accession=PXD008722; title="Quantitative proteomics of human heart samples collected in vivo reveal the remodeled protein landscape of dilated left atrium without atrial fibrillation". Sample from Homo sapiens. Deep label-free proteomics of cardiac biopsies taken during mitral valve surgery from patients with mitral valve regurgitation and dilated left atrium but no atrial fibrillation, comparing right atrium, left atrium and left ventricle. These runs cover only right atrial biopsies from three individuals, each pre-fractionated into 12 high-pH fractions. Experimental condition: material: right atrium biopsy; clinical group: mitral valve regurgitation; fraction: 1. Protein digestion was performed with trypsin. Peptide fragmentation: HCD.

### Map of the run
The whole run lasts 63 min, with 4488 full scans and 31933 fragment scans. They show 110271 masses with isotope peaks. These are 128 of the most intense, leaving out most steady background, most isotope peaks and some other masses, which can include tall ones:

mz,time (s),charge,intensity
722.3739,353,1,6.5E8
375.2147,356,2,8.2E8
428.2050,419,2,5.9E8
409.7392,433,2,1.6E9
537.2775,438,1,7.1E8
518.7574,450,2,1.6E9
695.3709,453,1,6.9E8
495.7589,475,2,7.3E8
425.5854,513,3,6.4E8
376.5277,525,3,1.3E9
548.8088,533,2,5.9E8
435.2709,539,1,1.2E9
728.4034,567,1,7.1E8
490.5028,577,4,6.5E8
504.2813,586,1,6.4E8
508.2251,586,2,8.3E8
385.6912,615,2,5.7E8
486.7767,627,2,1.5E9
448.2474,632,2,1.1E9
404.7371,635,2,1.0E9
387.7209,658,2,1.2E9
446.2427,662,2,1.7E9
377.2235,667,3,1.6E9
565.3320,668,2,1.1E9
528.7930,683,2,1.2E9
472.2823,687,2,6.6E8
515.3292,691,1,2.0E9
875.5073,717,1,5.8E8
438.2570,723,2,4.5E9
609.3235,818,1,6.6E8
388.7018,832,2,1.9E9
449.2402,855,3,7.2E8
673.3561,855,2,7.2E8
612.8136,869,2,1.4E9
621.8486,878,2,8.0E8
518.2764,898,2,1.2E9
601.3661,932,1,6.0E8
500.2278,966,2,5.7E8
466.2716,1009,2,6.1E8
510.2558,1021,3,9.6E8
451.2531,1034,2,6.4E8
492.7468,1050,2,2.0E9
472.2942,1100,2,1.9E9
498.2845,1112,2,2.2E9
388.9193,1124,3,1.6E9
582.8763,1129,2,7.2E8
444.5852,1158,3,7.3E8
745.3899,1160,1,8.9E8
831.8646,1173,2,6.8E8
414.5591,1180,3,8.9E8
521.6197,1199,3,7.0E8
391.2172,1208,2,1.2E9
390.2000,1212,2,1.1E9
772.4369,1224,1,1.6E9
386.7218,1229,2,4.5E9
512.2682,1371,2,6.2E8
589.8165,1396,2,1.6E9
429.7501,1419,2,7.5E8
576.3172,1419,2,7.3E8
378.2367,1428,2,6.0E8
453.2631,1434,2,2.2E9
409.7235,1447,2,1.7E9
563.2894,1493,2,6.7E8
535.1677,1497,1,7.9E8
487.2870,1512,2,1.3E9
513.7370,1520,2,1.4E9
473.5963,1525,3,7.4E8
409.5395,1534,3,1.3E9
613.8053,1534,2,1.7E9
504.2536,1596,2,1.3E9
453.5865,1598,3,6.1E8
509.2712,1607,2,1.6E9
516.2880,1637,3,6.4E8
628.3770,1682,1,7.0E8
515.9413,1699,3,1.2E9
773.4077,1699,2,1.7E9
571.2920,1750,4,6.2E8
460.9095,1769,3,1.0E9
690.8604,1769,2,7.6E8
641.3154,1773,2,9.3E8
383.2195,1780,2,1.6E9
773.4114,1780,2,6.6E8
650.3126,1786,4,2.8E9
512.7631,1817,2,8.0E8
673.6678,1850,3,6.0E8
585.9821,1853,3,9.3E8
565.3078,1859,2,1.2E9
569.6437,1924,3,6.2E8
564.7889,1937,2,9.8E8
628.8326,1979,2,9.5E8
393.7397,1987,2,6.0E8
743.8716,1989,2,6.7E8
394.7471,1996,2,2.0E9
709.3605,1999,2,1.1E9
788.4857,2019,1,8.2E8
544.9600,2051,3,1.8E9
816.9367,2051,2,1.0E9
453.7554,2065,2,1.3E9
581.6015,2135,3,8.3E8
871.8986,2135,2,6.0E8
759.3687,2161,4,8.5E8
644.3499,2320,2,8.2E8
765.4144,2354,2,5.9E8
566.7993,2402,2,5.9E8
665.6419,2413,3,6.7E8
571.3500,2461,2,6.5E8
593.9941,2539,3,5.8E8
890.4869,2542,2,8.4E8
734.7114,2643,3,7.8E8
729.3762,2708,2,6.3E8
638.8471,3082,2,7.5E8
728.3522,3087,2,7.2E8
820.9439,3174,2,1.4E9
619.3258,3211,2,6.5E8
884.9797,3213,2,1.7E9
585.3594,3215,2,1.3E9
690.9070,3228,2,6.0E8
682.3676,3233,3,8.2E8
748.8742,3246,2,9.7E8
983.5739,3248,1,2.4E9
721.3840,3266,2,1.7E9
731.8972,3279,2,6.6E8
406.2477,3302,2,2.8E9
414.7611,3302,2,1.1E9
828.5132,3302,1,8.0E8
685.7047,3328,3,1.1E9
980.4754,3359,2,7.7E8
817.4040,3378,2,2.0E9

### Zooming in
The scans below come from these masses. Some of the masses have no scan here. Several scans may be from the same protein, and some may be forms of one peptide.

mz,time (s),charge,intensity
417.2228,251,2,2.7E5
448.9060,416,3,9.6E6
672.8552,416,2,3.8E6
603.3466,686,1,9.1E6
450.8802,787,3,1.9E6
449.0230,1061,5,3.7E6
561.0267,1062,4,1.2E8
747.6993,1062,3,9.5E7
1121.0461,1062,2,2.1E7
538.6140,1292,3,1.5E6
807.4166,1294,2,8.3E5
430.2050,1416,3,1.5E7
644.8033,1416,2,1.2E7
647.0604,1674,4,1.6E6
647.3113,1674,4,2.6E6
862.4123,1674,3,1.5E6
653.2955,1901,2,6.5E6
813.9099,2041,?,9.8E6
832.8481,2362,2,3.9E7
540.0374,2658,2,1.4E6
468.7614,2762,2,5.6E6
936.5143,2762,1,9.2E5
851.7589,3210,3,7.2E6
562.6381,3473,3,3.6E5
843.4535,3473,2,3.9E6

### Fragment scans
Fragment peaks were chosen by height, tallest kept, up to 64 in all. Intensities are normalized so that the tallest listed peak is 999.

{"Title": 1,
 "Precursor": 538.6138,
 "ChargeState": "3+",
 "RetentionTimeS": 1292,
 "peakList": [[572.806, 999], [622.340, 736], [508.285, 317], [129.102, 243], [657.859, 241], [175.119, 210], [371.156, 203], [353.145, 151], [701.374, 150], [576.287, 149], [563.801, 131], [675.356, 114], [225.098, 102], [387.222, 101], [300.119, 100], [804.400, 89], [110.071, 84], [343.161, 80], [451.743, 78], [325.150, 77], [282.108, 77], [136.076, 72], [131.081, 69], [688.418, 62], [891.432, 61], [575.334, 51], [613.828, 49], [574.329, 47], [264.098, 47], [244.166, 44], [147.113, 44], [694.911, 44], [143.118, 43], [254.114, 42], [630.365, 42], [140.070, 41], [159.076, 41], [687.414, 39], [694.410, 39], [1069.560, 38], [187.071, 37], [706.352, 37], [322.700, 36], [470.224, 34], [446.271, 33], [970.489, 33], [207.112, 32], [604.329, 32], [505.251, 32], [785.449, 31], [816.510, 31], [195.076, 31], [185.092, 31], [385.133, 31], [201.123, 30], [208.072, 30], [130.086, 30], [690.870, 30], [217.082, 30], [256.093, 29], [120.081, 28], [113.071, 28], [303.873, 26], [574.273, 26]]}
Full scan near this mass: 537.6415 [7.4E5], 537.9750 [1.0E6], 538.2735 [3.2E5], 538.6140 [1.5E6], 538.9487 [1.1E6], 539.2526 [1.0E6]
Explained peaks: int SA-CO 131.081, int SA 159.076, y1 175.119, a2 185.092, b2-H2O 195.076, b3-H2O 282.108, b3 300.119, y5^2+ 322.700, a4 343.161, b4-H2O 353.145, b4 371.156, y6^2+ 387.222, y7^2+ 451.743, b5 470.224, y8^2+ 508.285, y9-H2O^2+ 563.801, y9^2+ 572.806, y10-NH3^2+ 613.828, y10^2+ 622.340, y11^2+ 657.859, y12^2+ 701.374
Possible identities:
1. (pyro)-QTSAVELEERGQKR: 99%

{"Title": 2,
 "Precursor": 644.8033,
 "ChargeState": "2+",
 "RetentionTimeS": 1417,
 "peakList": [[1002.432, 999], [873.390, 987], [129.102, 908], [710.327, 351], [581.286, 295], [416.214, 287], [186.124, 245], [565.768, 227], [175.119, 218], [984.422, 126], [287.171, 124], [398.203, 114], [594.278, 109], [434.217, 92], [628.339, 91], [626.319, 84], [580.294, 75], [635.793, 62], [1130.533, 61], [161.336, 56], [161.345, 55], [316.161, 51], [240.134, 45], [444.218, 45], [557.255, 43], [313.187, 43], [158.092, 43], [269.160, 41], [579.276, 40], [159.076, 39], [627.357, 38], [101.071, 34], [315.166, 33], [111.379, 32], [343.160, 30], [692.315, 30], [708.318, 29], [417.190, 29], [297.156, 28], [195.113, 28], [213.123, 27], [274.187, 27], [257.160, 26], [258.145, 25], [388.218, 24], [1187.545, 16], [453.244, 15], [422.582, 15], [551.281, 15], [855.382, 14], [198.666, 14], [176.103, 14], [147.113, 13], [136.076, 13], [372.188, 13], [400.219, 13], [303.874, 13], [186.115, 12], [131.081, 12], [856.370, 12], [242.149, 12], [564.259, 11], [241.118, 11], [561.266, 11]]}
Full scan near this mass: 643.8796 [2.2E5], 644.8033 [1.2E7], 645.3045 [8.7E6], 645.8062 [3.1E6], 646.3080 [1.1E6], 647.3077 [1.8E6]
Explained peaks: a2 131.081, Y immonium 136.076, y1-NH3 158.092, b2 159.076, y1 175.119, int GK 186.124, int KE-H2O 240.134, y2-NH3 257.160, int KE 258.145, b3-H2O 269.160, y2 274.187, b3 287.171, int GKE-H2O 297.156, int GKE 315.166, a4 388.218, b4-H2O 398.203, b4 416.214, y3-NH3 417.190, y3 434.217, a5 551.281, y8-NH3^2+ 557.255, b5-H2O 561.266, y4-NH3 564.259, y8^2+ 565.768, b5 579.276, y4 581.286, y9^2+ 594.278, prec-H2O^2+ 635.793, y5-H2O 692.315, b6 708.318, y5 710.327, b7 855.382, y6-NH3 856.370, y6 873.390, y7-H2O 984.422, y7 1002.432, y8 1130.533, y9 1187.545
Possible identities:
1. TGKEYEFC(cam)VR: 99%

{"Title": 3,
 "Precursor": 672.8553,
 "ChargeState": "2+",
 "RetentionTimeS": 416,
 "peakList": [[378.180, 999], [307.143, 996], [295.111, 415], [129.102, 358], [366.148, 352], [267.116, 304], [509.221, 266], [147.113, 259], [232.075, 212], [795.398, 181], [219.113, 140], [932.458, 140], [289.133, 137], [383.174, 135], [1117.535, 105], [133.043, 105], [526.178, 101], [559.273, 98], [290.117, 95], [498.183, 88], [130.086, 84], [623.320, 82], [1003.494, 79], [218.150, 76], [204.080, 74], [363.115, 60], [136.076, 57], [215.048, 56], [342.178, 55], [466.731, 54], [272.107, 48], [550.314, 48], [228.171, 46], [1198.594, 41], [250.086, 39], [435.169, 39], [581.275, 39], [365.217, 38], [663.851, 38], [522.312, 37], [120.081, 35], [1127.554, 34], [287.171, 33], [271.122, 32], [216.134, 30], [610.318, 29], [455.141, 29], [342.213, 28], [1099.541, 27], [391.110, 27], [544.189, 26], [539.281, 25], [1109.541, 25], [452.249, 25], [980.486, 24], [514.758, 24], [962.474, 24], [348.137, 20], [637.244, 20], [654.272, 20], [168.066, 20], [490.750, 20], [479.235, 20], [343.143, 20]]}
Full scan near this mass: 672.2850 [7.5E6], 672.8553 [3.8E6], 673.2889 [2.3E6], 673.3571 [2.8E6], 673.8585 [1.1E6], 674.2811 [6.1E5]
Explained peaks: F immonium 120.081, y1-H2O 129.102, y1-NH3 130.086, y1 147.113, y2 218.150, b2 228.171, b3 342.213, y3 365.217, y4 452.249, y9^2+ 466.731, b10^2+ 490.750, a5 522.312, y5 539.281, b5 550.314, y11^2+ 559.273, y6 610.318, y12^2+ 623.320, prec-H2O^2+ 663.851, y8 795.398, y9 932.458, b10-H2O 962.474, b10 980.486, y10 1003.494, b11-H2O 1109.541, y11 1117.535, b11 1127.554, b12 1198.594
Possible identities:
1. VKNAHGQASSFAK: 99%

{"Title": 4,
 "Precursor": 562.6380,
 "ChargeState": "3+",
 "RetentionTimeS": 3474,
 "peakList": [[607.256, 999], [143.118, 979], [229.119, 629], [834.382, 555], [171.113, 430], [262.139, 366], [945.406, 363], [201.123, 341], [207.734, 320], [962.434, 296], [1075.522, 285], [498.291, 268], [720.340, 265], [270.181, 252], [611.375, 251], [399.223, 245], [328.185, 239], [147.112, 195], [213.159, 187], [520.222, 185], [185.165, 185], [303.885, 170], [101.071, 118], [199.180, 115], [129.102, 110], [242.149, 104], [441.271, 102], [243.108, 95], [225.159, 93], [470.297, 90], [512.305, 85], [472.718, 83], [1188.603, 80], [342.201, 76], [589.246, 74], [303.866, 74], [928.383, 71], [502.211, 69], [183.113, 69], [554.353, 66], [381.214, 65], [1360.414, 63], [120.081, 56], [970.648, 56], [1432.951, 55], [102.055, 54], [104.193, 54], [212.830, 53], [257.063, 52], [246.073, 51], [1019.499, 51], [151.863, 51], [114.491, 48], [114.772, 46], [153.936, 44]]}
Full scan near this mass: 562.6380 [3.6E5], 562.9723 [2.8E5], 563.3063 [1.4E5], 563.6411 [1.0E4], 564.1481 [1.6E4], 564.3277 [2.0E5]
Explained peaks: Q immonium 101.071, E immonium 102.055, y1-H2O 129.102, a2 143.118, y1 147.112, b2 171.113, int LS-H2O 183.113, int LV-CO 185.165, int LS 201.123, int LV 213.159, int VE 229.119, int IQ 242.149, int QN 243.108, y2 262.139, b3 270.181, int VEV 328.185, int LVE 342.201, b4-H2O 381.214, b4 399.223, int LVEV 441.271, a5 470.297, y8-H2O^2+ 472.718, b5 498.291, y4-H2O 502.211, y4 520.222, y5-H2O 589.246, y5 607.256, b6 611.375, y6 720.340, y7 834.382, y8-NH3 945.406, y8 962.434, y9 1075.522, y10 1188.603
Possible identities:
1. GLVEVIIQNLSEEDK: 99%

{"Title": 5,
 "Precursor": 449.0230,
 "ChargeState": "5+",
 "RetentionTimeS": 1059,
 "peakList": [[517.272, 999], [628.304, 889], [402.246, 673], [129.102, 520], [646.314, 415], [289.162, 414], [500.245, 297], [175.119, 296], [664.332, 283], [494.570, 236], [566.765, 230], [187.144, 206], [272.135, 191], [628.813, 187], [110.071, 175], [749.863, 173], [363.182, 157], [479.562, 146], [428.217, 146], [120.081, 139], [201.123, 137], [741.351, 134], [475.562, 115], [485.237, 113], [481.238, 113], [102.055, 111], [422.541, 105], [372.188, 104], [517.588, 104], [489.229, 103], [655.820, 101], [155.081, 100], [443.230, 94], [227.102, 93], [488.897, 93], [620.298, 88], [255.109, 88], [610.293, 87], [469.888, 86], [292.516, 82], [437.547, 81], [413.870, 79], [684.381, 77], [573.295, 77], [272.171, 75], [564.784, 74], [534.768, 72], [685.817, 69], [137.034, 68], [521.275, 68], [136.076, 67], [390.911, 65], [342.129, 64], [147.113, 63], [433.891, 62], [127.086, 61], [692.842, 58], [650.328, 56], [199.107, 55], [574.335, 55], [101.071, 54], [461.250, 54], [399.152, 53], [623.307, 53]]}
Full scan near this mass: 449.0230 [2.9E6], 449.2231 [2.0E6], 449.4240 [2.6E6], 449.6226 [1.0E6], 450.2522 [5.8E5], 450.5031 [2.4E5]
Explained peaks: Q immonium 101.071, E immonium 102.055, H immonium 110.071, F immonium 120.081, int GP-CO 127.086, int GP 155.081, y1 175.119, int PE-CO 199.107, int PE 227.102, y2-NH3 272.135, y2 289.162, int PED 342.129, y6-H2O^2+ 363.182, y6^2+ 372.188, int GPED 399.152, y3 402.246, b4 461.250, b12^3+ 481.238, b13^3+ 500.245, y4 517.272, b9^2+ 564.784, b5 574.335, b10-NH3^2+ 620.298, y5-H2O 628.304, b10^2+ 628.813, y5 646.314, b11-NH3^2+ 655.820, b11^2+ 664.332, b13-NH3^2+ 741.351, b13^2+ 749.863
Possible identities:
1. KFQGIKHEC(cam)QANGPEDLNR: 99%

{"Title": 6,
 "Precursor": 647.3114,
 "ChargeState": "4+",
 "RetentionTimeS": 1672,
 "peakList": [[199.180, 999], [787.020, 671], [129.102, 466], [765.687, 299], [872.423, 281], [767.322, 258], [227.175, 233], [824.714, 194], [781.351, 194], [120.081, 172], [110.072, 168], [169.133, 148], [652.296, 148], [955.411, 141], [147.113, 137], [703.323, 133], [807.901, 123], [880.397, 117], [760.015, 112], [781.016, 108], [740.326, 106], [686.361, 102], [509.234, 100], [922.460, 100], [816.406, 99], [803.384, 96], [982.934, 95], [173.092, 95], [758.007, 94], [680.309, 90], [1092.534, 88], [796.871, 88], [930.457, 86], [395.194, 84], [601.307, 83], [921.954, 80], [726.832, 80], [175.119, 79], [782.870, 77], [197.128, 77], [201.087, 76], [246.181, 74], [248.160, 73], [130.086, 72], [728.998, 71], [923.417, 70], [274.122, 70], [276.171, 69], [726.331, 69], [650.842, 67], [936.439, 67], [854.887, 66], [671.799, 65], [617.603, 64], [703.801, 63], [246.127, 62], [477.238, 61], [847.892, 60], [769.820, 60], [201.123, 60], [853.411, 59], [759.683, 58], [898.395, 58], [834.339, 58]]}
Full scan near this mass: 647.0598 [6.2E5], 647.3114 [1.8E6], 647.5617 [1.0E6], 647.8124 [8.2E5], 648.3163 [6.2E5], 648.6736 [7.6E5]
Explained peaks: H immonium 110.072, F immonium 120.081, y1-H2O 129.102, y1-NH3 130.086, y1 147.113, a2 199.180, int IS 201.123, b2 227.175, y2 248.160, int FK 276.171, y3 395.194, y9-CH4SO^2+ 477.238, y9^2+ 509.234, y6 652.296, y7-CH4SO 703.323, y12-NH3^2+ 703.801, y18^3+ 728.998, y19^3+ 758.007, y7 767.322, y13^2+ 769.820, y20^3+ 787.020, y8-CH4SO 816.406, y21^3+ 824.714, y14^2+ 834.339, b14^2+ 853.411, y8 880.397, y15^2+ 898.395, y16-CH4SO^2+ 923.417, y16^2+ 955.411
Possible identities:
1. IISSFKNKEDQYDHLDAADM(ox)TK isolated at M+1: 99%

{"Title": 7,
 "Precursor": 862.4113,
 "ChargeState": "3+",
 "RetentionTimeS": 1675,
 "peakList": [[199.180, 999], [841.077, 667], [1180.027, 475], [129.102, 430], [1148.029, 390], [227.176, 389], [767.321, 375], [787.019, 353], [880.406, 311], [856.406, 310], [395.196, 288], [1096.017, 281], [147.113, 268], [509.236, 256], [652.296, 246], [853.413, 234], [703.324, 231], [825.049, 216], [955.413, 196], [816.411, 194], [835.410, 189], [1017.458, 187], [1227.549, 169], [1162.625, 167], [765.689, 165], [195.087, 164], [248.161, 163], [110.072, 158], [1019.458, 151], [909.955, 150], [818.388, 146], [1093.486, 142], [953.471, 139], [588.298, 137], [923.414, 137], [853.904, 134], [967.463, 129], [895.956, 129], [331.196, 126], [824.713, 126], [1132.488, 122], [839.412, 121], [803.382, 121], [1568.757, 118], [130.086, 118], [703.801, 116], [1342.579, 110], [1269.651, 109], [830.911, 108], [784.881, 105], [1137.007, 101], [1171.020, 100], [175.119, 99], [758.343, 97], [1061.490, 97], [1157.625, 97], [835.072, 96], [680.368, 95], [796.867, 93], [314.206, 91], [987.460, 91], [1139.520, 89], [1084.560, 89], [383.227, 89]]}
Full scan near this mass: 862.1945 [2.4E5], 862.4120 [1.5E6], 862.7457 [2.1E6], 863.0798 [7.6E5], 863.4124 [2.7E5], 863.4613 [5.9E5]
Explained peaks: H immonium 110.072, y1-H2O 129.102, y1-NH3 130.086, y1 147.113, a2 199.180, b2 227.176, y2 248.161, b3 314.206, y3-CH4SO 331.196, b4-H2O 383.227, y3 395.196, y9^2+ 509.236, y6-CH4SO 588.298, y6 652.296, y7-CH4SO 703.324, y12-NH3^2+ 703.801, y7 767.321, b13^2+ 784.881, y20^3+ 787.019, y8-CH4SO 816.411, y21^3+ 824.713, y21^3+ isotope 825.049, prec-CH4SO^3+ 841.077, b14^2+ 853.413, prec-H2O^3+ 856.406, y8 880.406, b15^2+ 909.955, y16-CH4SO^2+ 923.414, y9-CH4SO 953.471, y16^2+ 955.413, b16^2+ 967.463, y17-CH4SO^2+ 987.460, y9 1017.458, y17^2+ 1019.458, b19^2+ 1096.017, y10 1132.488, y20-CH4SO^2+ 1148.029, y20-H2O^2+ 1171.020, y20^2+ 1180.027, b13 1568.757
Possible identities:
1. IISSFKNKEDQYDHLDAADM(ox)TK: 99%

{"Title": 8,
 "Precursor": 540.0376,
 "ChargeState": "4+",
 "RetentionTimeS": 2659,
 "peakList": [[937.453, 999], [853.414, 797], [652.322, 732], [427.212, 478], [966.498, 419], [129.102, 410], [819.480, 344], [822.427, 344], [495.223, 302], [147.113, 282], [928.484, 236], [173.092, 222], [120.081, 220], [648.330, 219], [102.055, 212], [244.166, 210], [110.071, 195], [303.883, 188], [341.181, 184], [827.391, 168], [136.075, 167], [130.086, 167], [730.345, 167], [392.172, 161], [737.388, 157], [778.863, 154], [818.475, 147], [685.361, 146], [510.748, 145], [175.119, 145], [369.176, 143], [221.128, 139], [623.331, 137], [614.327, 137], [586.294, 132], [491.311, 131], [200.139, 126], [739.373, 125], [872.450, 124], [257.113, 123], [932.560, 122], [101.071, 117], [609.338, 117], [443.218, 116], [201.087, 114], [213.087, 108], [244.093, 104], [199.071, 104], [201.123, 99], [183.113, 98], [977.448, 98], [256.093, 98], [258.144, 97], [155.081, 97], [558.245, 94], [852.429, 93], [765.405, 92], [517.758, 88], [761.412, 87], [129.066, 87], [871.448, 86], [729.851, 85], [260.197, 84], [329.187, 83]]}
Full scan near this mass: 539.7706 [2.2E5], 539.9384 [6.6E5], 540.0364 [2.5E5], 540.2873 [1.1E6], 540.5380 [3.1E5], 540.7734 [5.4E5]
Explained peaks: Q immonium 101.071, E immonium 102.055, y1-H2O 129.102, y1-NH3 130.086, y1 147.113, b2-H2O 199.071, y2 260.197, b5 586.294, b12-H2O^2+ 609.338, y11^2+ 614.327, b6 685.361, b9 928.484
Possible identities:
1. SENRVVVSGLPPSGSWQDLK isolated at M+2: 90%

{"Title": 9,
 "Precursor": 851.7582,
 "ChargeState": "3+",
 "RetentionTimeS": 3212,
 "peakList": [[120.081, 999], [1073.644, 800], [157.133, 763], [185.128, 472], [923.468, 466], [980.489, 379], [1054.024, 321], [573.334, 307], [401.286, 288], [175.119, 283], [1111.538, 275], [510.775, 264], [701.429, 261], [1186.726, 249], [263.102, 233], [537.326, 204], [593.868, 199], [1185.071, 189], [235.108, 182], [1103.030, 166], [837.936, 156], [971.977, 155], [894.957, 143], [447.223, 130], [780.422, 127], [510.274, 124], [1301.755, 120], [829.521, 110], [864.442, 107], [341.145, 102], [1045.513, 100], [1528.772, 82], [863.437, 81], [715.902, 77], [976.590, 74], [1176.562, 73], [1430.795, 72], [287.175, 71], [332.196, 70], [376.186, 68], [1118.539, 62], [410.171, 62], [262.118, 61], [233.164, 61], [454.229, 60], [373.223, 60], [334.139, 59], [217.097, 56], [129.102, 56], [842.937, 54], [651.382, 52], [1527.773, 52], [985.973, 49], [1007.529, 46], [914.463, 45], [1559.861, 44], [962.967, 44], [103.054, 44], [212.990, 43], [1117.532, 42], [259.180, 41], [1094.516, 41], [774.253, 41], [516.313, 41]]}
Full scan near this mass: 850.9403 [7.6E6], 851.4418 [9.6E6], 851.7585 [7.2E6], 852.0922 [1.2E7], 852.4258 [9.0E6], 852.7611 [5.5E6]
Explained peaks: F immonium 120.081, a2 157.133, y1 175.119, b2 185.128, int FD-CO 235.108, int FN 262.118, int FD 263.102, b3 332.196, int PFK 373.223, int LFD 376.186, y3 401.286, int FDF 410.171, b4 447.223, y4 516.313, y9^2+ 537.326, y5 573.334, y10^2+ 593.868, y11^2+ 651.382, y6 701.429, y12^2+ 715.902, y13^2+ 780.422, y7 829.521, y14^2+ 837.936, y15^2+ 894.957, y16-H2O^2+ 914.463, y16^2+ 923.468, y17-NH3^2+ 971.977, y8 976.590, y17^2+ 980.489, y18-NH3^2+ 1045.513, y18^2+ 1054.024, y9 1073.644, y19-NH3^2+ 1103.030, y19^2+ 1111.538, y20-NH3^2+ 1176.562, y20^2+ 1185.071, y10 1186.726, y11 1301.755, y12 1430.795
Possible identities:
1. ALFDFNGNDEEDLPFKKGDILR: 99%

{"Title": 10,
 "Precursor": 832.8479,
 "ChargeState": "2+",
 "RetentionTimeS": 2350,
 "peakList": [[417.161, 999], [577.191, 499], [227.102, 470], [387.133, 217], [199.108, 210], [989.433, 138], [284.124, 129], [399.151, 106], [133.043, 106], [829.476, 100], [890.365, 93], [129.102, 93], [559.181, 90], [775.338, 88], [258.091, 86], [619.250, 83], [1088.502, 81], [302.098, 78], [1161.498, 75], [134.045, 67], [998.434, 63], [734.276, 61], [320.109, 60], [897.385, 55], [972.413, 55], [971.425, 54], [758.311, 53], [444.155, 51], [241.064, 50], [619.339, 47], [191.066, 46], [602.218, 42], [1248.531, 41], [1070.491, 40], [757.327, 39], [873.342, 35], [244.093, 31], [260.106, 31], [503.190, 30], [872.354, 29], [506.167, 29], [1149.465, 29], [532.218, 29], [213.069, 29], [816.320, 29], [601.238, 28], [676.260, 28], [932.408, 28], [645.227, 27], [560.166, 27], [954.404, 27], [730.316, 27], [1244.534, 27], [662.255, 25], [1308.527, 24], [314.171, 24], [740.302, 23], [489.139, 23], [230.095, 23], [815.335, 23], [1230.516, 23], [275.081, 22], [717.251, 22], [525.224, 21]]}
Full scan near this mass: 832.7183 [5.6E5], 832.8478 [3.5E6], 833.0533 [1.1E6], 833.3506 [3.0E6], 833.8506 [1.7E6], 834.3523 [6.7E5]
Explained peaks: a2 129.102, C(cam) immonium 133.043, y1 134.045, y2 191.066, int PE-CO 199.108, int PE 227.102, int C(cam)P-CO 230.095, int C(cam)P 258.091, int VC(cam) 260.106, int C(cam)N 275.081, int PEG 284.124, y3-H2O 302.098, int DVV 314.171, y3 320.109, int C(cam)PE 387.133, y4-H2O 399.151, y4 417.161, int C(cam)PEG 444.155, int C(cam)NID 503.190, y5-H2O 559.181, y5 577.191, b7-NH3 645.227, b7 662.255, y6 676.260, b8-H2O 757.327, b8-NH3 758.311, b8 775.338, b9-H2O 872.354, b9-NH3 873.342, b9 890.365, b10-H2O 971.425, b10-NH3 972.413, b10 989.433, b11-H2O 1070.491, b11 1088.502, b12-H2O 1230.516, b12 1248.531
Possible identities:
1. GVSGSC(cam)NIDVVC(cam)PEGD: 99%

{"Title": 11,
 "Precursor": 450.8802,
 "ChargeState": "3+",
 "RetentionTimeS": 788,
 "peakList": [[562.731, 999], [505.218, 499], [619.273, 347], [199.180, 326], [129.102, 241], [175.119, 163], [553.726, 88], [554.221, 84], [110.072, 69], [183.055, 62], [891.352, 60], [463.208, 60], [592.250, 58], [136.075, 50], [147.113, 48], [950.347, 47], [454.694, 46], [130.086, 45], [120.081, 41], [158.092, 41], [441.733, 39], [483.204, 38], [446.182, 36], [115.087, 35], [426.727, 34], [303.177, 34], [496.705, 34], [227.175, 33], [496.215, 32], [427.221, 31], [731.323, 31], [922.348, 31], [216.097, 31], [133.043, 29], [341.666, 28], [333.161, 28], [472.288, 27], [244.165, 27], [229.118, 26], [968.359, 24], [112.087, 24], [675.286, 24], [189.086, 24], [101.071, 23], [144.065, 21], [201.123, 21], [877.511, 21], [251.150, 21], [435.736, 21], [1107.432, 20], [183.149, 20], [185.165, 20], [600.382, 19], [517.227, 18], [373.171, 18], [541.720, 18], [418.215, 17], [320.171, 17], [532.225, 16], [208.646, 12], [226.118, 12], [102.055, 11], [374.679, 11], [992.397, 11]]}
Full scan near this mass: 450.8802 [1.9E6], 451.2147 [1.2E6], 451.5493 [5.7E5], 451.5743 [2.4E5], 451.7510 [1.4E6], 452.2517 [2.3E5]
Explained peaks: E immonium 102.055, R-NH3 immonium 112.087, C(cam) immonium 133.043, y1-NH3 158.092, y1 175.119, a2 199.180, int ID-CO 201.123, b2 227.175, int ID 229.118, y3 303.177, y6^2+ 374.679, y4-NH3 446.182, y7^2+ 454.694, y4 463.208, y8-H2O^2+ 496.215, y8-NH3^2+ 496.705, y8^2+ 505.218, y9-H2O^2+ 553.726, y9-NH3^2+ 554.221, y9^2+ 562.731, y5 592.250, y10^2+ 619.273, y6-NH3 731.323, y7-NH3 891.352, y8-NH3 992.397, y9-NH3 1107.432
Possible identities:
1. LIDTC(cam)REC(cam)GAR: 99%

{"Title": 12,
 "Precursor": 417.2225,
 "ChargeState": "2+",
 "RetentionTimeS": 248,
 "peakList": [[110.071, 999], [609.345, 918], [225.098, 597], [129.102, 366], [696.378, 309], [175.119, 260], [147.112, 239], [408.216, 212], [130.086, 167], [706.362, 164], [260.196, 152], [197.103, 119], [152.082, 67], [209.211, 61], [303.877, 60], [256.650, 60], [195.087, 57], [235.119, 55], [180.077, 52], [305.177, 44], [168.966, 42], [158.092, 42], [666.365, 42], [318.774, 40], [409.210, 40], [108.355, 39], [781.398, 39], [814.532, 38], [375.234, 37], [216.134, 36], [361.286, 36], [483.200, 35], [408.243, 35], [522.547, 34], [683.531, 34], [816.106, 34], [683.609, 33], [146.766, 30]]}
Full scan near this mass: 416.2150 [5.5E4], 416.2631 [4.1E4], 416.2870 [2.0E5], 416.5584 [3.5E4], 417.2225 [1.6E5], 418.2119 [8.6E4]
Explained peaks: H immonium 110.071, y1-NH3 158.092, y1 175.119, a2 197.103, b2 225.098, int PH 235.119, y4^2+ 256.650, y5^2+ 305.177, y3 375.234, prec-H2O^2+ 408.216, y5 609.345, y6 696.378
Possible identities:
1. HSPHLSR: 80%
2. other: 20%

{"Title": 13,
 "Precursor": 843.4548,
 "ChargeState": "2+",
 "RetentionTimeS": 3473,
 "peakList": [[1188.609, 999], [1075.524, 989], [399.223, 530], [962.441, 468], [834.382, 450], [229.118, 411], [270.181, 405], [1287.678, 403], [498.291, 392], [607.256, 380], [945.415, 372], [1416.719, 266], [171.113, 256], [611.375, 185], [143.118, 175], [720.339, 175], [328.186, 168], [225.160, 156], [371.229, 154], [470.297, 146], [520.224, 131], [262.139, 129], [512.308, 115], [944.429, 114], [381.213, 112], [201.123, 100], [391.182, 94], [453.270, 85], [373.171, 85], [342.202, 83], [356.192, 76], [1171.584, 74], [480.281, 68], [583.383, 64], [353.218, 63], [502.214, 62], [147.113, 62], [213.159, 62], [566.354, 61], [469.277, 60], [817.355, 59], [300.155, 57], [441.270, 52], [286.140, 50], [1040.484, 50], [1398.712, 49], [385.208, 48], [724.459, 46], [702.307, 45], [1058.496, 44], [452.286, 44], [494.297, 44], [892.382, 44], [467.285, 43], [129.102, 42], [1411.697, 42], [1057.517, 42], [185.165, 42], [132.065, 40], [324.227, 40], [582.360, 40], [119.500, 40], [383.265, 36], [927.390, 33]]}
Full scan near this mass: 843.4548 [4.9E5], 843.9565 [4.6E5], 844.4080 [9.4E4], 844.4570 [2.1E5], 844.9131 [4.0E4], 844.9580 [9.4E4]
Same neutral mass as scan 4, at another charge and at about the same time. Recurring here: that scan's y2, y4, y5, y6, y7, y8, y9 and y10.
Explained peaks: y1-H2O 129.102, a2 143.118, y1 147.113, b2 171.113, int LV-CO 185.165, int LS 201.123, int LV 213.159, int VE 229.118, y2 262.139, b3 270.181, int VEV 328.186, int LVE 342.202, int IQN 356.192, a4 371.229, y3-H2O 373.171, b4-H2O 381.213, y3 391.182, b4 399.223, int LVEV 441.270, int IIQN 469.277, a5 470.297, b5-H2O 480.281, b5 498.291, y4-H2O 502.214, y4 520.224, a6 583.383, y5 607.256, b6 611.375, y6 720.339, b7 724.459, y7-NH3 817.355, y7 834.382, y8-H2O 944.429, y8-NH3 945.415, y8 962.441, y9-H2O 1057.517, y9-NH3 1058.496, y9 1075.524, y10-NH3 1171.584, y10 1188.609, y11 1287.678, y12-H2O 1398.712, y12 1416.719
Possible identities:
1. GLVEVIIQNLSEEDK: 99%

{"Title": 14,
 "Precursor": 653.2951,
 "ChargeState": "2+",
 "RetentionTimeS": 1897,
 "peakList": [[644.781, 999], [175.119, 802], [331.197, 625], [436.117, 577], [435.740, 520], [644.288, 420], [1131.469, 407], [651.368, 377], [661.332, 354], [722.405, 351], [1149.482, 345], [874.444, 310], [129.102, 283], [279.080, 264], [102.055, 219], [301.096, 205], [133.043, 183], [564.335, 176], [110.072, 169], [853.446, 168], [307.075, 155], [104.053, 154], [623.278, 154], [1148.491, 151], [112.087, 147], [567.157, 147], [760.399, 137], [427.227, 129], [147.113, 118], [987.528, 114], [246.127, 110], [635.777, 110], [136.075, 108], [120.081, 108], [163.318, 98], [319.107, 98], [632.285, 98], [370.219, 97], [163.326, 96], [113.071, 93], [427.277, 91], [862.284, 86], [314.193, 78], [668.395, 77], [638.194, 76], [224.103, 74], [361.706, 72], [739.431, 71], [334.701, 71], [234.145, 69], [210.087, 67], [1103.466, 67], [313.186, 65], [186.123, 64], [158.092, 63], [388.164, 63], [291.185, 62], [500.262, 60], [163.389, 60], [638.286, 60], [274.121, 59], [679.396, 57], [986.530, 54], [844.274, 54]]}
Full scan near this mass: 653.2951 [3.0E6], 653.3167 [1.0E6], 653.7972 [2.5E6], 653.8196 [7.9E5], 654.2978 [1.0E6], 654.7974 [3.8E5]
Explained peaks: E immonium 102.055, M immonium 104.053, H immonium 110.072, R-NH3 immonium 112.087, Y immonium 136.075, y1-NH3 158.092, y1 175.119, a2 279.080, b2 307.075, y2-NH3 314.193, y5^2+ 334.701, y6-NH3^2+ 361.706, y6^2+ 370.219, y7-NH3^2+ 427.227, y3-NH3 427.277, y7^2+ 435.740, b3 436.117, y8^2+ 500.262, y4-NH3 564.335, b4 567.157, b5 638.194, prec-H2O^2+ 644.288, prec-NH3^2+ 644.781, y5-NH3 651.368, y5 668.395, y6-NH3 722.405, y6 739.431, b7-H2O 844.274, y7-NH3 853.446, b7 862.284, b9 1131.469
Possible identities:
1. C(pyrocam)YEMASHLRR: 75%
2. other: 25%

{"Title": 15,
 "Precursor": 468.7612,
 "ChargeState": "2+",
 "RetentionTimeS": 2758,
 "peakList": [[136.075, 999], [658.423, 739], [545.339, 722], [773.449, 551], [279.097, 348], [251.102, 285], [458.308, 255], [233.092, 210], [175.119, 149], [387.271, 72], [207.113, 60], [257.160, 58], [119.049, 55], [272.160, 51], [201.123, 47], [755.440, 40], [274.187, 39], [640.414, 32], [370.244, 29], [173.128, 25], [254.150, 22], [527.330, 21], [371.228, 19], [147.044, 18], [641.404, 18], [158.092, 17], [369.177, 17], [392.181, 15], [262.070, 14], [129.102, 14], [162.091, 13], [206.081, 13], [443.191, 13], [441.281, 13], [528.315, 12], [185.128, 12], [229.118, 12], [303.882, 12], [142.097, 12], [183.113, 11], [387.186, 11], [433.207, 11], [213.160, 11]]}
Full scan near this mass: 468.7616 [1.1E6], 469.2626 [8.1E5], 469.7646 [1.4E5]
Explained peaks: Y immonium 136.075, y1-NH3 158.092, int LS-CO 173.128, y1 175.119, int LS-H2O 183.113, int AL 185.128, int LS 201.123, int LV 213.160, int DL 229.118, a2 251.102, int LSA-H2O 254.150, y2-NH3 257.160, int LSA 272.160, y2 274.187, b2 279.097, y3-NH3 370.244, int SALV 371.228, int DLSA 387.186, y3 387.271, b3 392.181, y4-NH3 441.281, y4 458.308, y5-H2O 527.330, y5-NH3 528.315, y5 545.339, y6-H2O 640.414, y6-NH3 641.404, y6 658.423, y7-H2O 755.440, y7 773.449
Possible identities:
1. YDLSALVR: 99%

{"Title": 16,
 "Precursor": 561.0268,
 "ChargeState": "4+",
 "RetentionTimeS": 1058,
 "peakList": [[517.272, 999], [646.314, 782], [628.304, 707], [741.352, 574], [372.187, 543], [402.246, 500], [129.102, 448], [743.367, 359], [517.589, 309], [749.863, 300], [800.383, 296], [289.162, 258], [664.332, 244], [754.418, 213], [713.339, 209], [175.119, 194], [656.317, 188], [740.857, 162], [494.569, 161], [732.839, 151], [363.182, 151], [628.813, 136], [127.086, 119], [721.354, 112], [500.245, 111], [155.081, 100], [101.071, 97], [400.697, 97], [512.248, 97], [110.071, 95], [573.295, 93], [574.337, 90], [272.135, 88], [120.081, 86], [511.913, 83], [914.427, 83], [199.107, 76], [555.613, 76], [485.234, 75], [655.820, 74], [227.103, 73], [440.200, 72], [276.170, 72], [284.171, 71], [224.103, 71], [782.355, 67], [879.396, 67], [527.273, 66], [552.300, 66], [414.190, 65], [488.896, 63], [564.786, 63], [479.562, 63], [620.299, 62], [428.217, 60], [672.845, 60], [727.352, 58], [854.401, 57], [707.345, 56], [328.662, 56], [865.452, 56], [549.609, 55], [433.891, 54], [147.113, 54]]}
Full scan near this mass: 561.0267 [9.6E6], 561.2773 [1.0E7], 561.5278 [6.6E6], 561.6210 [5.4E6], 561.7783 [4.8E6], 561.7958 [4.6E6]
Same neutral mass as scan 5, in a different charge state and at about the same time. Shared peaks include scan 5's b13^2+, b13^3+, y1, y2, y3, y4, y5 and y6^2+.
Explained peaks: Q immonium 101.071, H immonium 110.071, F immonium 120.081, int GP-CO 127.086, int GP 155.081, y1 175.119, int PE-CO 199.107, int PE 227.103, y2-NH3 272.135, b2 276.170, y2 289.162, y6-H2O^2+ 363.182, y6^2+ 372.187, y7^2+ 400.697, y3 402.246, b13^3+ 500.245, y4 517.272, b9^2+ 564.786, b5 574.337, b10-NH3^2+ 620.299, y5-H2O 628.304, b10^2+ 628.813, y5 646.314, b11-NH3^2+ 655.820, b11^2+ 664.332, b12^2+ 721.354, b13-H2O^2+ 740.857, b13-NH3^2+ 741.352, y6 743.367, b13^2+ 749.863, y7 800.383, b15-NH3^2+ 854.401, y8 914.427
Possible identities:
1. KFQGIKHEC(cam)QANGPEDLNR: 99%

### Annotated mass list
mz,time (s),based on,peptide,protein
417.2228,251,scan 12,HSPHLSR (uncertain),"HIP1R, if the peptide is right"
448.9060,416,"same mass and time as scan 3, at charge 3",VKNAHGQASSFAK,MYOM3
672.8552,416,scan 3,VKNAHGQASSFAK,MYOM3
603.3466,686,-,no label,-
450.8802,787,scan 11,LIDTC(cam)REC(cam)GAR,HIP1R
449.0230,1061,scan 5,KFQGIKHEC(cam)QANGPEDLNR,DSTN
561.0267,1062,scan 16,KFQGIKHEC(cam)QANGPEDLNR,DSTN
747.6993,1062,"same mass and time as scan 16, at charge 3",KFQGIKHEC(cam)QANGPEDLNR,DSTN
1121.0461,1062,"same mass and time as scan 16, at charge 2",KFQGIKHEC(cam)QANGPEDLNR,DSTN
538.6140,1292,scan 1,(pyro)-QTSAVELEERGQKR,MYOM3
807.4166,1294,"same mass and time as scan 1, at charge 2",(pyro)-QTSAVELEERGQKR,MYOM3
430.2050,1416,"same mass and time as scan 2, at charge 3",TGKEYEFC(cam)VR,MYOM3
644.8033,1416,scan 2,TGKEYEFC(cam)VR,MYOM3
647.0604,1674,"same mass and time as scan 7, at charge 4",IISSFKNKEDQYDHLDAADM(ox)TK,HSPA4
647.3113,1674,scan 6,IISSFKNKEDQYDHLDAADM(ox)TK isolated at M+1,HSPA4
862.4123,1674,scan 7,IISSFKNKEDQYDHLDAADM(ox)TK,HSPA4
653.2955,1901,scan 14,C(pyrocam)YEMASHLRR (uncertain),"PFN1, if the peptide is right"
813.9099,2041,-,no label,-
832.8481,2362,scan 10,GVSGSC(cam)NIDVVC(cam)PEGD,"Protease 1 (P15636) of Achromobacter lyticus, a contaminant"
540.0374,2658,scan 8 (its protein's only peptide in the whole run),SENRVVVSGLPPSGSWQDLK isolated at M+2,SRSF1 (rests on one peptide)
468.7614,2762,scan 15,YDLSALVR,IGF2R
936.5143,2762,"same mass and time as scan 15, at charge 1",YDLSALVR,IGF2R
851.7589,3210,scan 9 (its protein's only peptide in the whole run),ALFDFNGNDEEDLPFKKGDILR,CRK (rests on one peptide)
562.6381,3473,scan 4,GLVEVIIQNLSEEDK,MYOM3
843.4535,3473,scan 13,GLVEVIIQNLSEEDK,MYOM3

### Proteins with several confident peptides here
- Scans 1, 2, 3, 4 and 13: 4 peptides of Myomesin-3 (MYOM3, Q5VTT5). These scans cover residues 88-101, 232-244, 665-674 and 1061-1075 of its 1437 residues.